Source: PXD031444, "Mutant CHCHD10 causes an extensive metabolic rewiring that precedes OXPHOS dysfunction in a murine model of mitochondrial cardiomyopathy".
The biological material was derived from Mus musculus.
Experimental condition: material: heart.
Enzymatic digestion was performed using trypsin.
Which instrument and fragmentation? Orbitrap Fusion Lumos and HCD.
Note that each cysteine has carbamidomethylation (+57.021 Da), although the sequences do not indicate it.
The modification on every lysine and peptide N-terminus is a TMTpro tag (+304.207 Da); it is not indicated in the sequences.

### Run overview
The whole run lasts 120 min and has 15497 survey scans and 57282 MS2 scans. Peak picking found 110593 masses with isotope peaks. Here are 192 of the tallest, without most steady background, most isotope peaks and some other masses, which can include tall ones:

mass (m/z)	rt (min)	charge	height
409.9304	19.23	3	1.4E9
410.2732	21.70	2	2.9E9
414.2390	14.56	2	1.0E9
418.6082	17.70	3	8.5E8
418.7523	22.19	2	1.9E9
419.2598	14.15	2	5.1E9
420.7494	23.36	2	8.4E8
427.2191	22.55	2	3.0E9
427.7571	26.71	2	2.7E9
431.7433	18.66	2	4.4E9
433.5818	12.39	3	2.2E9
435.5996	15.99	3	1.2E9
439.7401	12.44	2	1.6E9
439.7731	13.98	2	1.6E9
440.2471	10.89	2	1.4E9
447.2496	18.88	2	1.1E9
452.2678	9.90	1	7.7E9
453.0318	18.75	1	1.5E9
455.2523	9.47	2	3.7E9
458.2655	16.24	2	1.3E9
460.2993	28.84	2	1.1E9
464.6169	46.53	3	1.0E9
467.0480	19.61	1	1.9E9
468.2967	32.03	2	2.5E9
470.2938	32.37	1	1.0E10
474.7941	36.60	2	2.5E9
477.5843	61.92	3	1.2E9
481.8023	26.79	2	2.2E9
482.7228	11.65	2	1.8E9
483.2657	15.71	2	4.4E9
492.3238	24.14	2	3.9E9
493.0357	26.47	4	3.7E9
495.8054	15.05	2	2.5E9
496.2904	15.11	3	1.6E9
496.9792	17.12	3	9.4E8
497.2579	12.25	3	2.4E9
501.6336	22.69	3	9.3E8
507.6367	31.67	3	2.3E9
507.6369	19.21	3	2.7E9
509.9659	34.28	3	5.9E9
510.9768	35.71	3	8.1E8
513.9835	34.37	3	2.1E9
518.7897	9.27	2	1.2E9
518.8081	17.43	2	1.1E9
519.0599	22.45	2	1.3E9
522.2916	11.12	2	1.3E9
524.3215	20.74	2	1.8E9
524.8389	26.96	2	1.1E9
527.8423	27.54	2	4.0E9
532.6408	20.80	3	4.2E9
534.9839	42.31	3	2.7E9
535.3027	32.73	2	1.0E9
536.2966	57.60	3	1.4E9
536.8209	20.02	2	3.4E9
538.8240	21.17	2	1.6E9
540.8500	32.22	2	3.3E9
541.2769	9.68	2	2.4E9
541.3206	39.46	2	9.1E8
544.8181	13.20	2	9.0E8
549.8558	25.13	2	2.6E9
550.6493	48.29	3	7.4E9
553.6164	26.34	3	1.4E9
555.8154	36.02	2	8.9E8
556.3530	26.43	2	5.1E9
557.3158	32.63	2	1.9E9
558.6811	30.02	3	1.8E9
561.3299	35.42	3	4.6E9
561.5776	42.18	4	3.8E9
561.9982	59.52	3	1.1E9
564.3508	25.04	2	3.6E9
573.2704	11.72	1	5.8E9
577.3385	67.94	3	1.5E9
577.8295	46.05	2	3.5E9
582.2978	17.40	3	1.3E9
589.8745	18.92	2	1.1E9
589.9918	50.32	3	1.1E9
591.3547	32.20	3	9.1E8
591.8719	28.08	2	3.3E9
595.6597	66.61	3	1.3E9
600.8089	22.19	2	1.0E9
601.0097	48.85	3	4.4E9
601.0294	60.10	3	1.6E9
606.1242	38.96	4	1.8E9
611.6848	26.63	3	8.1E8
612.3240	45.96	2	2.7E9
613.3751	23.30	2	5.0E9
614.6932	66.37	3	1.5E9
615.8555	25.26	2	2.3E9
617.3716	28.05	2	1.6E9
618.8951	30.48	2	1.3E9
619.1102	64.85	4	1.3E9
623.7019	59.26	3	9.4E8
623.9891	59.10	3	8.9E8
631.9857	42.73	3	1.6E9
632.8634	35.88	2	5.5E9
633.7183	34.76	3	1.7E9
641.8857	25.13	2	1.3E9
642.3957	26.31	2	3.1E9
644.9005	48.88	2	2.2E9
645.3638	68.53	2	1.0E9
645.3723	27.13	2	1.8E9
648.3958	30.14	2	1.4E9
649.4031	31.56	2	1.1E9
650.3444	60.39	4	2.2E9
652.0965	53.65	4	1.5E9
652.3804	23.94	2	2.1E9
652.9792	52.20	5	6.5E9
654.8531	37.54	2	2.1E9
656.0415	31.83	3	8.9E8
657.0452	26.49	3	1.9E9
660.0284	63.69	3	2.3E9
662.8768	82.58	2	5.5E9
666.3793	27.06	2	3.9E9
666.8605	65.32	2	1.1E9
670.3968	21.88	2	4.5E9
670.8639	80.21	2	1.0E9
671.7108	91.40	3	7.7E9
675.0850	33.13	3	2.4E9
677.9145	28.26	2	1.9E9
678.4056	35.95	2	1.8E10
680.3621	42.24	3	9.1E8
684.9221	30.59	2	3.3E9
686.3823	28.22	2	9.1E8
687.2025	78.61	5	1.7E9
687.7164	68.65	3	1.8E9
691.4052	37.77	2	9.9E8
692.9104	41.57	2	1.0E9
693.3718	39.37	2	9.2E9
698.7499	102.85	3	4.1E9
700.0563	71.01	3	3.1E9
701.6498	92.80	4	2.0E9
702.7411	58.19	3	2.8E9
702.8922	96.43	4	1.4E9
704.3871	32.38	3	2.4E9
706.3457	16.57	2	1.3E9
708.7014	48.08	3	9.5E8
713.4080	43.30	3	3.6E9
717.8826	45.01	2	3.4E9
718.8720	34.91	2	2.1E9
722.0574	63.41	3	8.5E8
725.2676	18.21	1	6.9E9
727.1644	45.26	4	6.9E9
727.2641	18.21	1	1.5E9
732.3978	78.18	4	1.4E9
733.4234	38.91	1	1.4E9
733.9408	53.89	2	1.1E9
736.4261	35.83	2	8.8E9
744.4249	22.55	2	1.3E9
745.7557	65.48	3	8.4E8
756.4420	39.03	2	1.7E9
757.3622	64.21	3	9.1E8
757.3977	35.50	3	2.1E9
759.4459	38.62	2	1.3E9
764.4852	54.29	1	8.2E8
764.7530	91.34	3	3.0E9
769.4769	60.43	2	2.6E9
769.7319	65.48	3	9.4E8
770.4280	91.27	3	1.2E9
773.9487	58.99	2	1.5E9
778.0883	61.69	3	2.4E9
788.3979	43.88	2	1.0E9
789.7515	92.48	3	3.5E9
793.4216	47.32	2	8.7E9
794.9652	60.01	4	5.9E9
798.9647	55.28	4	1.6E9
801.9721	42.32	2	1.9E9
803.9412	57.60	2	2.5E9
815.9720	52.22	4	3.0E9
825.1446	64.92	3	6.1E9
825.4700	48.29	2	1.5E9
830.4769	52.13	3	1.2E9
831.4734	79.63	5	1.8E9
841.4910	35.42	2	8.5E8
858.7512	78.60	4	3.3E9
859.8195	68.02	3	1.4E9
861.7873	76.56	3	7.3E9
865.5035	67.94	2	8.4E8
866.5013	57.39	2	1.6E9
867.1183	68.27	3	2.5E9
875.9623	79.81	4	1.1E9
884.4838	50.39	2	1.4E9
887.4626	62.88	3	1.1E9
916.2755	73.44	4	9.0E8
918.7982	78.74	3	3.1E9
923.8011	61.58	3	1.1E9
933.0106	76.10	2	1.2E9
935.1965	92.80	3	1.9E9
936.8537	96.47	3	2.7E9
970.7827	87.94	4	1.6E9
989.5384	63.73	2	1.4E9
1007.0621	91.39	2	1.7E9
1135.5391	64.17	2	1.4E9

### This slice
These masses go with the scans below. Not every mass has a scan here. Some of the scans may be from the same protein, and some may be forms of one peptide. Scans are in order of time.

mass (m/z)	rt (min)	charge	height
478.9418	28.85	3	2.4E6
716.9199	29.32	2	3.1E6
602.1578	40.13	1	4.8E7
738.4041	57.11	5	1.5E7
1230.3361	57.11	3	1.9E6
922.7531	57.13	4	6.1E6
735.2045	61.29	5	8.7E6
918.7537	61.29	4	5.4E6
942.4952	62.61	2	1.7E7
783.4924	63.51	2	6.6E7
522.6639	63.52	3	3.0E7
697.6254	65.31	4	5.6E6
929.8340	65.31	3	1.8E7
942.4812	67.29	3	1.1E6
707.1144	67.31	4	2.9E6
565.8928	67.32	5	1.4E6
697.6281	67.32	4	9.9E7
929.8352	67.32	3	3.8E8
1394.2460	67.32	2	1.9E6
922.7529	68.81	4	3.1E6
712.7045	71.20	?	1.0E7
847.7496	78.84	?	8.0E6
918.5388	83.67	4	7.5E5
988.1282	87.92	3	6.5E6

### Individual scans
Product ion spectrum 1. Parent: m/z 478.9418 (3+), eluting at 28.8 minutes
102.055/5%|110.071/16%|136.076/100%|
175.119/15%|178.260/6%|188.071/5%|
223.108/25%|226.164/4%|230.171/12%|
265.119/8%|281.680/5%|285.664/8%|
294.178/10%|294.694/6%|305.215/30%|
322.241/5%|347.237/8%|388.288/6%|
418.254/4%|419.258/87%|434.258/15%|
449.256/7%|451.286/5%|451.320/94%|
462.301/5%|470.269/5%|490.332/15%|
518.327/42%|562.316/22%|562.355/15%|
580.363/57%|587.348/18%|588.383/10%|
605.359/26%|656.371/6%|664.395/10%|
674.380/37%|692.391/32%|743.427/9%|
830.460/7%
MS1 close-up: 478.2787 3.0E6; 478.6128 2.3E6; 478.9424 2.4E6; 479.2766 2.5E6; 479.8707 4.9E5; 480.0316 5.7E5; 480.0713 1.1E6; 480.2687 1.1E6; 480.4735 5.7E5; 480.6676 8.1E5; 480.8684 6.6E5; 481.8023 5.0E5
Proposed peptide: NVSSYEK
Reliability: near certain
Other contenders: none
Marked peaks: {"imm. Y": 136.08, "y1": 451.32, "b1": 419.26, "y2": 580.36, "b2": 518.33, "b4-18": 674.38, "b4": 692.39, "cleaved tag": 305.22, "b3": 605.36, "b3-18": 587.35, "a2": 490.33, "y2-18": 562.36, "a4": 664.40, "y3": 743.43, "y4": 830.46, "imm. E": 102.06, "y2-18^2": 281.68, "y1^2": 226.16}

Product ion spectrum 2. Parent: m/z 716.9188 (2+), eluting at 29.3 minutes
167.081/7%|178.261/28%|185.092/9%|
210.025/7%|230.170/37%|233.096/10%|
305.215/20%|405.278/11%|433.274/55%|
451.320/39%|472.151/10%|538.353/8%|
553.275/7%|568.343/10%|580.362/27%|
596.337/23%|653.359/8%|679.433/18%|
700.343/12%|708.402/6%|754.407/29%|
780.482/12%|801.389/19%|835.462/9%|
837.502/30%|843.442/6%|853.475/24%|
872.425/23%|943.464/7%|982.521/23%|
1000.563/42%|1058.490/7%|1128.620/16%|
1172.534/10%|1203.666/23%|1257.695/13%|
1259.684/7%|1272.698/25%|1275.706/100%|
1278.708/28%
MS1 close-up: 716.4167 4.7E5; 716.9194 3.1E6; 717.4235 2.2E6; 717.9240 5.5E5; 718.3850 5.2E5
Proposed peptide: QYGTVEK
Reliability: near certain
Other contenders: none
Marked peaks: {"b1": 433.27, "y6": 1000.56, "y1": 451.32, "y5": 837.50, "b4": 754.41, "y2": 580.36, "b5": 853.48, "b6": 982.52, "b2": 596.34, "cleaved tag": 305.22, "y3": 679.43, "y4": 780.48, "a1": 405.28, "a2": 568.34, "b5-18": 835.46, "b3": 653.36, "precursor-17^2": 708.40}

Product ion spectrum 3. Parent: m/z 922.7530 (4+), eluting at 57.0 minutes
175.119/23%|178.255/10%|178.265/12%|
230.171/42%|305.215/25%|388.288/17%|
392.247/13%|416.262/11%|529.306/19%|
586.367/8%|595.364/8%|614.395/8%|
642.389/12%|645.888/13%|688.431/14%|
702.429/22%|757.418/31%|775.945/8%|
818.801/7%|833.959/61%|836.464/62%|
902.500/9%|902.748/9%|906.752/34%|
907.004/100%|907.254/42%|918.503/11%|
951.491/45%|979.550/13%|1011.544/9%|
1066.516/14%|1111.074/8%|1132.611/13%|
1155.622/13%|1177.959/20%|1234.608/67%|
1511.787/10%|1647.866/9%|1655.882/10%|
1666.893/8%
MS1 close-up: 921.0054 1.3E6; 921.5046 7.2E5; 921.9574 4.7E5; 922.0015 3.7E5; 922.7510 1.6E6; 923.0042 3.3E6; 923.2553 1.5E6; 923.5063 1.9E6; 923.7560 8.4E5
Proposed peptide: SHIDKTLM(ox)LNEDKPADDYSAVLQR
Reliability: near certain
Other contenders: none
Marked peaks: {"precursor-64^4 iso1": 907.00, "y11": 1234.61, "y7": 836.46, "y12^2": 833.96, "y8": 951.49, "precursor-64^4 iso2": 907.25, "precursor-64^4": 906.75, "b4": 757.42, "cleaved tag": 305.22, "y1": 175.12, "b7^2": 702.43, "b2": 529.31, "y9": 1066.52, "b1": 392.25, "b6^2": 645.89, "b3": 642.39, "precursor-17^4": 918.50, "y3": 416.26, "b12^2": 1011.54, "y5": 586.37, "b5^2": 595.36, "a3": 614.40, "b8^2": 775.95, "b13^3": 818.80}

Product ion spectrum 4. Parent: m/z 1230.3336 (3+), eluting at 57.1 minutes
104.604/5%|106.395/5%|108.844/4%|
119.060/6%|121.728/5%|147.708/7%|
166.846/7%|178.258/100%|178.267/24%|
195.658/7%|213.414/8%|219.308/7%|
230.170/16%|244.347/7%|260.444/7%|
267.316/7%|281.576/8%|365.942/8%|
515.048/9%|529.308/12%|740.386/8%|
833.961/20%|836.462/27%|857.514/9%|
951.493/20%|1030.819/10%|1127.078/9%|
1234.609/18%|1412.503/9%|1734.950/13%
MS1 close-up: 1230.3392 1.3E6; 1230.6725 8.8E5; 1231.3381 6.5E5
Proposed peptide: SHIDKTLM(ox)LNEDKPADDYSAVLQR via the M+1 peak
Reliability: toss-up
Other contenders: SHIDKTLM(ox)LN(deam)EDKPADDYSAVLQR, long shot
The 1 Da shift has two readings: isotope or deamidation.
Marked peaks for the leading candidate: {"y7": 836.46, "y8": 951.49, "y12^2": 833.96, "y11": 1234.61, "b2": 529.31}

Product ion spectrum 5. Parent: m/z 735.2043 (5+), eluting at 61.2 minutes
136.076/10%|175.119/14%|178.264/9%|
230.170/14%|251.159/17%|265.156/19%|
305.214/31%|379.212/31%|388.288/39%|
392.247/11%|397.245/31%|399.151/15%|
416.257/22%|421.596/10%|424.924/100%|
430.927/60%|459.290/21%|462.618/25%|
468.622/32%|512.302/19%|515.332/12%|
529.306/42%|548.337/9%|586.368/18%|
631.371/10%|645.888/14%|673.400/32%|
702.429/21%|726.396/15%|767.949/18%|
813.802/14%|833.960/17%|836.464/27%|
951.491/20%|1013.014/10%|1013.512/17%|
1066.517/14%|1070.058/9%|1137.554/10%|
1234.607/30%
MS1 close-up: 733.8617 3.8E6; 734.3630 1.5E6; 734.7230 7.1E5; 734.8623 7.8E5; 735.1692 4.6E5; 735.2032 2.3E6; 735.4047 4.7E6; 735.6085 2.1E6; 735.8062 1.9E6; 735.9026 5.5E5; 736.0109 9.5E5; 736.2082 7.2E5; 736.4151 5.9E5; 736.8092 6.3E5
Against scan 3, the neutral mass is about 16.00 Da lighter. Shared peaks include scan 3's y1, y3, y5, y7, y8, y9, y11 and y12^2. Shifted by that mass, divided by the ion's charge: that scan's b8^2 to 767.95.
Proposed peptide: SHIDKTLMLNEDKPADDYSAVLQR
Reliability: near certain
Other contenders: none
Marked peaks: {"b6^3": 430.93, "b2": 529.31, "y6": 673.40, "b7^3": 468.62, "cleaved tag": 305.21, "b4^2": 379.21, "b5^3": 397.25, "y11": 1234.61, "y7": 836.46, "y3": 416.26, "b7^2": 702.43, "y8": 951.49, "b2^2": 265.16, "b8^3": 512.30, "b8^2": 767.95, "y5": 586.37, "y15^2 iso1": 1013.51, "y12^2": 833.96, "int PADD": 399.15, "y9": 1066.52, "y1": 175.12, "b6^2": 645.89, "y4": 515.33, "b1": 392.25, "imm. Y": 136.08, "y15^2": 1013.01, "y10": 1137.55, "int DK": 548.34}

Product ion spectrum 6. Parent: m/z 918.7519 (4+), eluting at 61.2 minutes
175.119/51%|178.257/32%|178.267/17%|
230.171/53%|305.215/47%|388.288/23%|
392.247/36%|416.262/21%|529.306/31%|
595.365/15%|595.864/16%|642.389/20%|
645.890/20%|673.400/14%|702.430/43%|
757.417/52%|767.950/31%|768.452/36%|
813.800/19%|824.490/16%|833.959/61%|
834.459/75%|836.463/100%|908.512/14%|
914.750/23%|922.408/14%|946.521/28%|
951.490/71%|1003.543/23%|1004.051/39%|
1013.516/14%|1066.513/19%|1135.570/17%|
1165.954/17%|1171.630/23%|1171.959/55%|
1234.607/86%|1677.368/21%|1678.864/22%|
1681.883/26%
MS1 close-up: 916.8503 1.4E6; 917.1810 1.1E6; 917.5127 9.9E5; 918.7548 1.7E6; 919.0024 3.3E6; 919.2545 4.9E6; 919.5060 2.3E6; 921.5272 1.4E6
The same neutral mass as scan 5, in a different charge state and at about the same time. Shared peaks include that scan's y1, y3, y6, y7, y8, y9, y11 and y12^2.
Proposed peptide: SHIDKTLMLNEDKPADDYSAVLQR
Reliability: near certain
Other contenders: none
Marked peaks: {"y7": 836.46, "y11": 1234.61, "y12^2 iso1": 834.46, "y8": 951.49, "y12^2": 833.96, "b4": 757.42, "y1": 175.12, "cleaved tag": 305.22, "b7^2": 702.43, "b12^2 iso1": 1004.05, "b8^2 iso1": 768.45, "b1": 392.25, "b8^2": 767.95, "b2": 529.31, "b12^2": 1003.54, "y3": 416.26, "b3": 642.39, "b6^2": 645.89, "y9": 1066.51, "b9^2": 824.49, "b5^2 iso1": 595.86, "b5^2": 595.37, "y6": 673.40}

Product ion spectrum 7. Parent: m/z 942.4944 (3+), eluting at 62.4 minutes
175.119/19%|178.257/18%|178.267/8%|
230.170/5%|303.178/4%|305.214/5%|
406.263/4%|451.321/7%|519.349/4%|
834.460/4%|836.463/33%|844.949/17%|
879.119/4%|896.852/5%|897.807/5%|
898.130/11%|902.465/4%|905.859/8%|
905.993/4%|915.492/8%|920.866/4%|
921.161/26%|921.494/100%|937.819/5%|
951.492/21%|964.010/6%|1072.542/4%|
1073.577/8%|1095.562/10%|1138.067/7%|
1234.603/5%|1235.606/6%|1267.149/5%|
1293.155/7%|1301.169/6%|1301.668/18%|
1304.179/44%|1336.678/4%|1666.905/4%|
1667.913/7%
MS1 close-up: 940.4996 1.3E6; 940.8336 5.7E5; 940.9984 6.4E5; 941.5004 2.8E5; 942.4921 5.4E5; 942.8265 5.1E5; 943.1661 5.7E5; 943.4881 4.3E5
Relative to scan 3, this peptide measures about 862.52 Da lighter. Recurring here: scan 3's y1, y7, y8 and y11.
Proposed peptide: TLM(ox)LNEDKPADDYSAVLQR plus a sodium ion in place of a proton (+21.982 Da), site not determined
Reliability: very likely
Other contenders: none
Marked peaks: {"y7": 836.46, "precursor-64^3": 921.16, "y8": 951.49, "y1": 175.12, "b7-64": 1095.56, "y12 iso1": 1667.91, "y11 iso1": 1235.61, "y11": 1234.60, "cleaved tag": 305.21, "y12": 1666.91, "y13^2": 902.47, "b1": 406.26, "b2": 519.35, "y2": 303.18}

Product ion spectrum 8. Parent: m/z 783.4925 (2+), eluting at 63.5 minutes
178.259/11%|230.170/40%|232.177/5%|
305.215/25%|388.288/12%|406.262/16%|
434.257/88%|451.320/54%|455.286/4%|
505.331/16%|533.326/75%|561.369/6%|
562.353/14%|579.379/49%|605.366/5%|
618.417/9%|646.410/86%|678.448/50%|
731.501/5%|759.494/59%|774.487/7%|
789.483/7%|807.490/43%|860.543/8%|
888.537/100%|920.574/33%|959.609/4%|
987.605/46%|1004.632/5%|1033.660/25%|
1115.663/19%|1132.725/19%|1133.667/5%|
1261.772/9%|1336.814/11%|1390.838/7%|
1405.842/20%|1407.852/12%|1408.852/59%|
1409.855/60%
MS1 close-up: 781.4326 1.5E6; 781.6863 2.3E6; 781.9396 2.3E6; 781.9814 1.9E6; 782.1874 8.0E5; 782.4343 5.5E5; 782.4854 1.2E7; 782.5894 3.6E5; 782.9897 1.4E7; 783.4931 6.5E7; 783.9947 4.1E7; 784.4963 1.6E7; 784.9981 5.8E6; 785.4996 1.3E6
Proposed peptide: EVLLEVQK
Reliability: near certain
Other contenders: none
Marked peaks: {"b5": 888.54, "b1": 434.26, "b3": 646.41, "b2": 533.33, "b4": 759.49, "y1": 451.32, "y3": 678.45, "y2": 579.38, "b6": 987.61, "y4": 807.49, "y5": 920.57, "cleaved tag": 305.22, "y6": 1033.66, "b7": 1115.66, "y7": 1132.73, "a2": 505.33, "a1": 406.26, "y2-17": 562.35, "a3": 618.42, "a5": 860.54, "precursor-18^2": 774.49, "y4-18": 789.48, "y2-18": 561.37, "a4": 731.50, "a6": 959.61, "int VLLE": 455.29}

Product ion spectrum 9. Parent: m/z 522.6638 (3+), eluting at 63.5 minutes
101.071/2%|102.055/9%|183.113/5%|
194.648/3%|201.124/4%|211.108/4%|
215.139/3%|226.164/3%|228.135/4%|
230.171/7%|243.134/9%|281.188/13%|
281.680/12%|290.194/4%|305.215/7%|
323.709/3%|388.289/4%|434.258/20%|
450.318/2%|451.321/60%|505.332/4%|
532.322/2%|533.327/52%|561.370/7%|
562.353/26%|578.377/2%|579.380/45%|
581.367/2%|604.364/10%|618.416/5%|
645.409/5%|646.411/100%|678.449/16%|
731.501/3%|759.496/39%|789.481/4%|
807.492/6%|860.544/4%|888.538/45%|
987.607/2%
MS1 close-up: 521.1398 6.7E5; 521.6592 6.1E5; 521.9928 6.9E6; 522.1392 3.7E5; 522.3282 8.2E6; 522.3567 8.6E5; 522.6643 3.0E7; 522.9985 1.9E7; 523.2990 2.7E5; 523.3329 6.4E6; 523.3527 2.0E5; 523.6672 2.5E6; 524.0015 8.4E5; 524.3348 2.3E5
Same neutral mass as scan 8, at another charge and at about the same time. The peaks in common include scan 8's b3, b4, b5, b6, y1, y2, y3 and y4.
Proposed peptide: EVLLEVQK
Reliability: near certain
Other contenders: none
Marked peaks: {"b3": 646.41, "y1": 451.32, "b2": 533.33, "y2": 579.38, "b5": 888.54, "b4": 759.50, "y2-17": 562.35, "b1": 434.26, "y3": 678.45, "y2-17^2": 281.68, "int LE": 243.13, "imm. E": 102.06, "cleaved tag": 305.22, "y2-18": 561.37, "y4": 807.49, "a3": 618.42, "a2": 505.33, "a5": 860.54, "y2^2": 290.19, "y4-18": 789.48, "int VQ": 228.14, "y1^2": 226.16, "a4": 731.50, "int LE-28": 215.14, "imm. Q": 101.07, "b6": 987.61}

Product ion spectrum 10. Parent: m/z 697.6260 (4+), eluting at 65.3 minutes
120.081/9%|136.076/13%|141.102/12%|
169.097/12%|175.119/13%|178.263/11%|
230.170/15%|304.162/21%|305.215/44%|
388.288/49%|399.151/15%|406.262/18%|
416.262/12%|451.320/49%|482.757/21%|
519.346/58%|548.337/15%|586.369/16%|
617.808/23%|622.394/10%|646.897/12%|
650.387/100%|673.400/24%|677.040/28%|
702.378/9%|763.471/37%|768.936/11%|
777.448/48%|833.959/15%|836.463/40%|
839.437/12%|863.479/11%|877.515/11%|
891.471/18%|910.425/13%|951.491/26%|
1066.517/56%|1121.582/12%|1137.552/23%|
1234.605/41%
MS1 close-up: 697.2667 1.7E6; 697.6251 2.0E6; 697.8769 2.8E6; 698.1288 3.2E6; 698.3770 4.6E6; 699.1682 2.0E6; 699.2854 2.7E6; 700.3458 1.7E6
Relative to scan 6, this peptide measures about 884.50 Da lighter. Recurring here: scan 6's y1, y3, y6, y7, y8, y9, y11 and y12^2.
Proposed peptide: TLMLNEDKPADDYSAVLQR
Reliability: near certain
Other contenders: none
Marked peaks: {"b3": 650.39, "b2": 519.35, "y9": 1066.52, "b8^2": 777.45, "cleaved tag": 305.22, "y11": 1234.61, "y7": 836.46, "b4": 763.47, "y8": 951.49, "y6": 673.40, "y10": 1137.55, "y11^2": 617.81, "b1": 406.26, "y13^2": 891.47, "y5": 586.37, "int DK": 548.34, "int PADD": 399.15, "y12^2": 833.96, "y1": 175.12, "imm. Y": 136.08, "int PA-28": 141.10, "y3": 416.26, "b7": 1121.58, "int PA": 169.10, "b8-17^2": 768.94, "b5": 877.52, "a3": 622.39}

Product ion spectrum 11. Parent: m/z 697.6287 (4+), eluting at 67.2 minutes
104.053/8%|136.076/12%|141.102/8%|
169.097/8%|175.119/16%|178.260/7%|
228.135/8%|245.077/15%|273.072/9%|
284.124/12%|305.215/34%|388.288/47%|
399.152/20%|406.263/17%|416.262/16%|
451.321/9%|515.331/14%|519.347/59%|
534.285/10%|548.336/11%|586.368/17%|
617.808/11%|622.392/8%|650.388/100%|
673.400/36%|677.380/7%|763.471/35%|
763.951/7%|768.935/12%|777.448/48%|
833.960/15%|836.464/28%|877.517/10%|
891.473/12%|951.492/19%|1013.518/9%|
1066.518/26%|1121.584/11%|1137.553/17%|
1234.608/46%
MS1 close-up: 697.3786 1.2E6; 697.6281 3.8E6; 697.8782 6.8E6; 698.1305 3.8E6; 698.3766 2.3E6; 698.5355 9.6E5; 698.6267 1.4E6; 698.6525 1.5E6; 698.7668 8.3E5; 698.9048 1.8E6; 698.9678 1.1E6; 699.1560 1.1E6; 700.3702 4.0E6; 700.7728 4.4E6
Same precursor as scan 10, but 2 min later. Shared peaks include that scan's y7, y8, y9, y10, y11, y11^2, y12^2 and y13^2.
Proposed peptide: TLMLNEDKPADDYSAVLQR
Reliability: near certain
Other contenders: none
Marked peaks: {"b3": 650.39, "b2": 519.35, "b8^2": 777.45, "y11": 1234.61, "y6": 673.40, "b4": 763.47, "cleaved tag": 305.22, "y7": 836.46, "y9": 1066.52, "int PADD": 399.15, "y8": 951.49, "y5": 586.37, "b1": 406.26, "y10": 1137.55, "y1": 175.12, "y3": 416.26, "int ED": 245.08, "y12^2": 833.96, "y4": 515.33, "y13^2": 891.47, "b8-17^2": 768.94, "imm. Y": 136.08, "int PAD": 284.12, "y11^2": 617.81, "b7": 1121.58, "int DK": 548.34, "b5": 877.52, "int PA-28": 141.10, "int LN": 228.14, "a3": 622.39, "int PA": 169.10, "imm. M": 104.05, "int EDK": 677.38}

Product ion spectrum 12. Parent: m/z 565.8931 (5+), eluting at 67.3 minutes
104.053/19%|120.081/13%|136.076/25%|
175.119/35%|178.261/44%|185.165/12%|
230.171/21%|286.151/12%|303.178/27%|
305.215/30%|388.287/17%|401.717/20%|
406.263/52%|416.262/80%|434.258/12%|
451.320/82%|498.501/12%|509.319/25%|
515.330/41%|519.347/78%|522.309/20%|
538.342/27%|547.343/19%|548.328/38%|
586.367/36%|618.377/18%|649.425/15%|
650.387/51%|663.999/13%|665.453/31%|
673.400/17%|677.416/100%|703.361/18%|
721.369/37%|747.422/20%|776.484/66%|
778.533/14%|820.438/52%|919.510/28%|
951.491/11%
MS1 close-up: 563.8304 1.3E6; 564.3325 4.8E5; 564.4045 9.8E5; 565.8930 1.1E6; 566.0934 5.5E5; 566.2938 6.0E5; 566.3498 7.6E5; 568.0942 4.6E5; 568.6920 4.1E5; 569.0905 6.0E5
Compared with scan 11, this peptide measures about 37.94 Da heavier. Shared peaks include scan 11's b2, b3, y1, y3, y4, y5, y6 and y8.
Proposed peptide: TLMLNEDKPADDYSAVLQR and a calcium ion in place of two protons (+37.947 Da), position not fixed by the fragments
Reliability: very likely
Other contenders: none
Marked peaks: {"y3": 416.26, "b2": 519.35, "b1": 406.26, "b3": 650.39, "y4": 515.33, "y5": 586.37, "y1": 175.12, "cleaved tag": 305.22, "y2": 303.18, "imm. Y": 136.08, "imm. M": 104.05, "y6": 673.40, "y2-17": 286.15, "y8": 951.49}

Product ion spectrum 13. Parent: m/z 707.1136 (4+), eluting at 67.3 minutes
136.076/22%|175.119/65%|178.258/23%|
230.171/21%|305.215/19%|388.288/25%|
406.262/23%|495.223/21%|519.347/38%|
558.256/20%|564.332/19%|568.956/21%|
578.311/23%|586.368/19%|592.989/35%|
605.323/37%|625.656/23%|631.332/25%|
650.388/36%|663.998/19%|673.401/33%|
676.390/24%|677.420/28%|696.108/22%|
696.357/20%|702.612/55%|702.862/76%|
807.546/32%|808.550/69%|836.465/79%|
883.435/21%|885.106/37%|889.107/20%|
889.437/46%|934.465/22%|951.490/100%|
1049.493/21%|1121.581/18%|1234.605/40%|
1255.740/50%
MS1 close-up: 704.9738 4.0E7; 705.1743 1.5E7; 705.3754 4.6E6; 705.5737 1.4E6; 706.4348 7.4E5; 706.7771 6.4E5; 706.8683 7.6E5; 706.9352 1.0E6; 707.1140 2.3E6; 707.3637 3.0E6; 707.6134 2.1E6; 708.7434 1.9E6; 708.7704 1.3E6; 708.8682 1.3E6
Same neutral mass as scan 12, in a different charge state and at about the same time. A modification may sit on another residue here, which would move the fragments between the two sites. The peaks in common include that scan's b1, b2, b3, y1, y5, y6 and y8.
Proposed peptide: TLMLNEDKPADDYSAVLQR plus a calcium ion in place of two protons (+37.947 Da), site not determined
Reliability: very likely
Other contenders: none
Marked peaks: {"y8": 951.49, "y7": 836.47, "precursor-17^4": 702.86, "y1": 175.12, "precursor-18^4": 702.61, "y11": 1234.61, "b2": 519.35, "b3": 650.39, "y6": 673.40, "b1": 406.26, "imm. Y": 136.08, "y8-17": 934.47, "y9-17": 1049.49, "cleaved tag": 305.22, "y5": 586.37}

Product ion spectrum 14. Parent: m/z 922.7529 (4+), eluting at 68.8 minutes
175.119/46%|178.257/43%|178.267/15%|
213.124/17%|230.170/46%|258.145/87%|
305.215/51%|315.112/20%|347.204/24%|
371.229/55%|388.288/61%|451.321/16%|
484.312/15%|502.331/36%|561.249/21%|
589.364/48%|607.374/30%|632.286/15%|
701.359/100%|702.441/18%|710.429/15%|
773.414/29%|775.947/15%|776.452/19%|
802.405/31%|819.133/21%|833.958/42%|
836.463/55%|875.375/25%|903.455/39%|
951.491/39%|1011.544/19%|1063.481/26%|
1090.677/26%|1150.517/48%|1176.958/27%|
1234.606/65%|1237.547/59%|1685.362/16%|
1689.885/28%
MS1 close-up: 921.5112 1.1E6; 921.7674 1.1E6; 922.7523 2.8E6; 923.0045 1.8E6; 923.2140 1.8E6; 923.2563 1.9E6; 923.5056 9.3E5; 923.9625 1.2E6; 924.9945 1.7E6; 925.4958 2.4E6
The same precursor as scan 3, but 12 min later. The peaks in common include that scan's b8^2, b12^2, y1, y7, y8, y11 and y12^2.
Proposed peptide: SHIDKTLM(ox)LNEDKPADDYSAVLQR
Reliability: very likely
Other contenders: none
Marked peaks: {"int SAV": 258.15, "y11": 1234.61, "int SAVL": 371.23, "y7": 836.46, "cleaved tag": 305.22, "y1": 175.12, "y12^2": 833.96, "y8": 951.49, "b8^2 iso1": 776.45, "b12^2": 1011.54, "b8^2": 775.95}

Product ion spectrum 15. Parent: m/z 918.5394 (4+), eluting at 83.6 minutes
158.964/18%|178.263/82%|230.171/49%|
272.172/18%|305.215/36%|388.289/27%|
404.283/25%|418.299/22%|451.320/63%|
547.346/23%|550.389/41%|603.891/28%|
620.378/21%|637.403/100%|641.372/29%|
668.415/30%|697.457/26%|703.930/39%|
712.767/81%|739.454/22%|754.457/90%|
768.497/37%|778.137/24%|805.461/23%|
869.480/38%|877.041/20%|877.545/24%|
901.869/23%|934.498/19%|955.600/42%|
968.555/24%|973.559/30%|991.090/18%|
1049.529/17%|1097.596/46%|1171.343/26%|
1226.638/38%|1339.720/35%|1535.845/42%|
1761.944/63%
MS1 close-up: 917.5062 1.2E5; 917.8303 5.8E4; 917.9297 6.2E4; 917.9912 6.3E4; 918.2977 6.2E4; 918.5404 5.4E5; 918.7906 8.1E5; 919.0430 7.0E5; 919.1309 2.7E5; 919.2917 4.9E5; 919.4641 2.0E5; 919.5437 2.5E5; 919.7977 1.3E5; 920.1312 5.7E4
Proposed peptide: VKEQLEAAKPEPVIEEVDLANLAPR
Reliability: near certain
Other contenders: none
Marked peaks: {"b9^3": 637.40, "y7": 754.46, "b11^3": 712.77, "y16": 1761.94, "y10": 1097.60, "b9^2": 955.60, "y14": 1535.85, "b7^2": 703.93, "y8": 869.48, "y11": 1226.64, "cleaved tag": 305.22, "y12": 1339.72, "b6^2": 668.42, "y6": 641.37, "b5^2": 603.89, "b1": 404.28, "b13^3": 778.14, "y9": 968.56, "b4^2": 547.35, "b16^3": 901.87, "b8^2": 739.45, "y2": 272.17}
Probable co-eluting peptide: LMAGQEDSNGCINYEAFVK (3+), giving y1 451.32, y2 550.39, b3 620.38, y3 697.46, y4 768.50, b5 805.46, b6 934.50, b7 1049.53

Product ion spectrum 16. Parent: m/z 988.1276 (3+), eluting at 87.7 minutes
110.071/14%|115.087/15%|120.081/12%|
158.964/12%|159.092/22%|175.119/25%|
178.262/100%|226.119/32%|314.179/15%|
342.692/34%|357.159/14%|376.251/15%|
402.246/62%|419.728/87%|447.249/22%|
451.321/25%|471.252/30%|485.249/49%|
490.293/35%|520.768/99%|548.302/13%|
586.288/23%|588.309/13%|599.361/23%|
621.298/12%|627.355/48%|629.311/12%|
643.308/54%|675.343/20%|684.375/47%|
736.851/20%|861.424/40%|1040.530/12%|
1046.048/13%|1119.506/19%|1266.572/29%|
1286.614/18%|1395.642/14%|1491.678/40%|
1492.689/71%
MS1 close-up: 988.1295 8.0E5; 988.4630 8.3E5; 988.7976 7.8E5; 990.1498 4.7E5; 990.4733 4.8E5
Proposed peptide: ANHGPGMAMNWPQFEEWSADLNR
Reliability: near certain
Other contenders: none
Marked peaks: {"b8^2": 520.77, "b6^2": 419.73, "y12 iso1": 1492.69, "y3": 402.25, "b10^2": 643.31, "b7^2": 485.25, "b3": 627.36, "b4": 684.38, "y12": 1491.68, "y7": 861.42, "b2": 490.29, "b4^2": 342.69, "int PQ": 226.12, "y10": 1266.57, "y1": 175.12, "a3": 599.36, "b9^2": 586.29, "imm. W": 159.09, "y6": 675.34, "y9": 1119.51, "b1": 376.25, "b3^2": 314.18, "int PGMA": 357.16, "imm. H": 110.07, "y5": 588.31, "b8": 1040.53, "imm. F": 120.08}

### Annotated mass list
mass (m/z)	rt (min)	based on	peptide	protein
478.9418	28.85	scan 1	NVSSYEK	Pacsin2
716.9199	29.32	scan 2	QYGTVEK	Pacsin2
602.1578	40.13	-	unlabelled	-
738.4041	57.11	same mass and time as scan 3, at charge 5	SHIDKTLM(ox)LNEDKPADDYSAVLQR	Srl
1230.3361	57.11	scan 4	SHIDKTLM(ox)LNEDKPADDYSAVLQR via the M+1 peak (uncertain)	Srl, if the peptide is right
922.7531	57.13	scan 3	SHIDKTLM(ox)LNEDKPADDYSAVLQR	Srl
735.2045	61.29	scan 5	SHIDKTLMLNEDKPADDYSAVLQR	Srl
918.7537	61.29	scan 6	SHIDKTLMLNEDKPADDYSAVLQR	Srl
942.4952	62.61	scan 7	TLM(ox)LNEDKPADDYSAVLQR plus a sodium ion in place of a proton (+21.982 Da), site not determined	Srl
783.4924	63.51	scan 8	EVLLEVQK	Pacsin2
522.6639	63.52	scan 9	EVLLEVQK	Pacsin2
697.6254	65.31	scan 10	TLMLNEDKPADDYSAVLQR	Srl
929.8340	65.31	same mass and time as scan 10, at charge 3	TLMLNEDKPADDYSAVLQR	Srl
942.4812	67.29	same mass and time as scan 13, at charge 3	TLMLNEDKPADDYSAVLQR + a calcium ion in place of two protons (+37.947 Da) (site open)	Srl
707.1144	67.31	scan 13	TLMLNEDKPADDYSAVLQR with a calcium ion in place of two protons (+37.947 Da) (unlocalised)	Srl
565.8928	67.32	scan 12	TLMLNEDKPADDYSAVLQR and a calcium ion in place of two protons (+37.947 Da), position not fixed by the fragments	Srl
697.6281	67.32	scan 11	TLMLNEDKPADDYSAVLQR	Srl
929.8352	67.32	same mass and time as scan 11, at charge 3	TLMLNEDKPADDYSAVLQR	Srl
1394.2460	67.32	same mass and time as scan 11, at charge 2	TLMLNEDKPADDYSAVLQR	Srl
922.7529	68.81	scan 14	SHIDKTLM(ox)LNEDKPADDYSAVLQR	Srl
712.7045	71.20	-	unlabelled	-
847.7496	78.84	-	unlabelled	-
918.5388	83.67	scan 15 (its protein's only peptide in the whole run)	VKEQLEAAKPEPVIEEVDLANLAPR	Ccdc12 (rests on one peptide)
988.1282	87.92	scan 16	ANHGPGMAMNWPQFEEWSADLNR	Pacsin2

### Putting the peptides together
- Scans 1, 2, 8, 9 and 16: 4 peptides of Protein kinase C and casein kinase substrate in neurons protein 2 (Pacsin2, Q9WVE8). These scans cover residues 75-81, 246-253, 288-310 and 384-390 of its 486 residues.
- Scans 3, 5, 6, 7, 10, 11, 12, 13 and 14: 2 peptides of Sarcalumenin (Srl, Q7TQ48). These scans cover residues 35-58 of its 472 residues. Scan 4 may belong here too.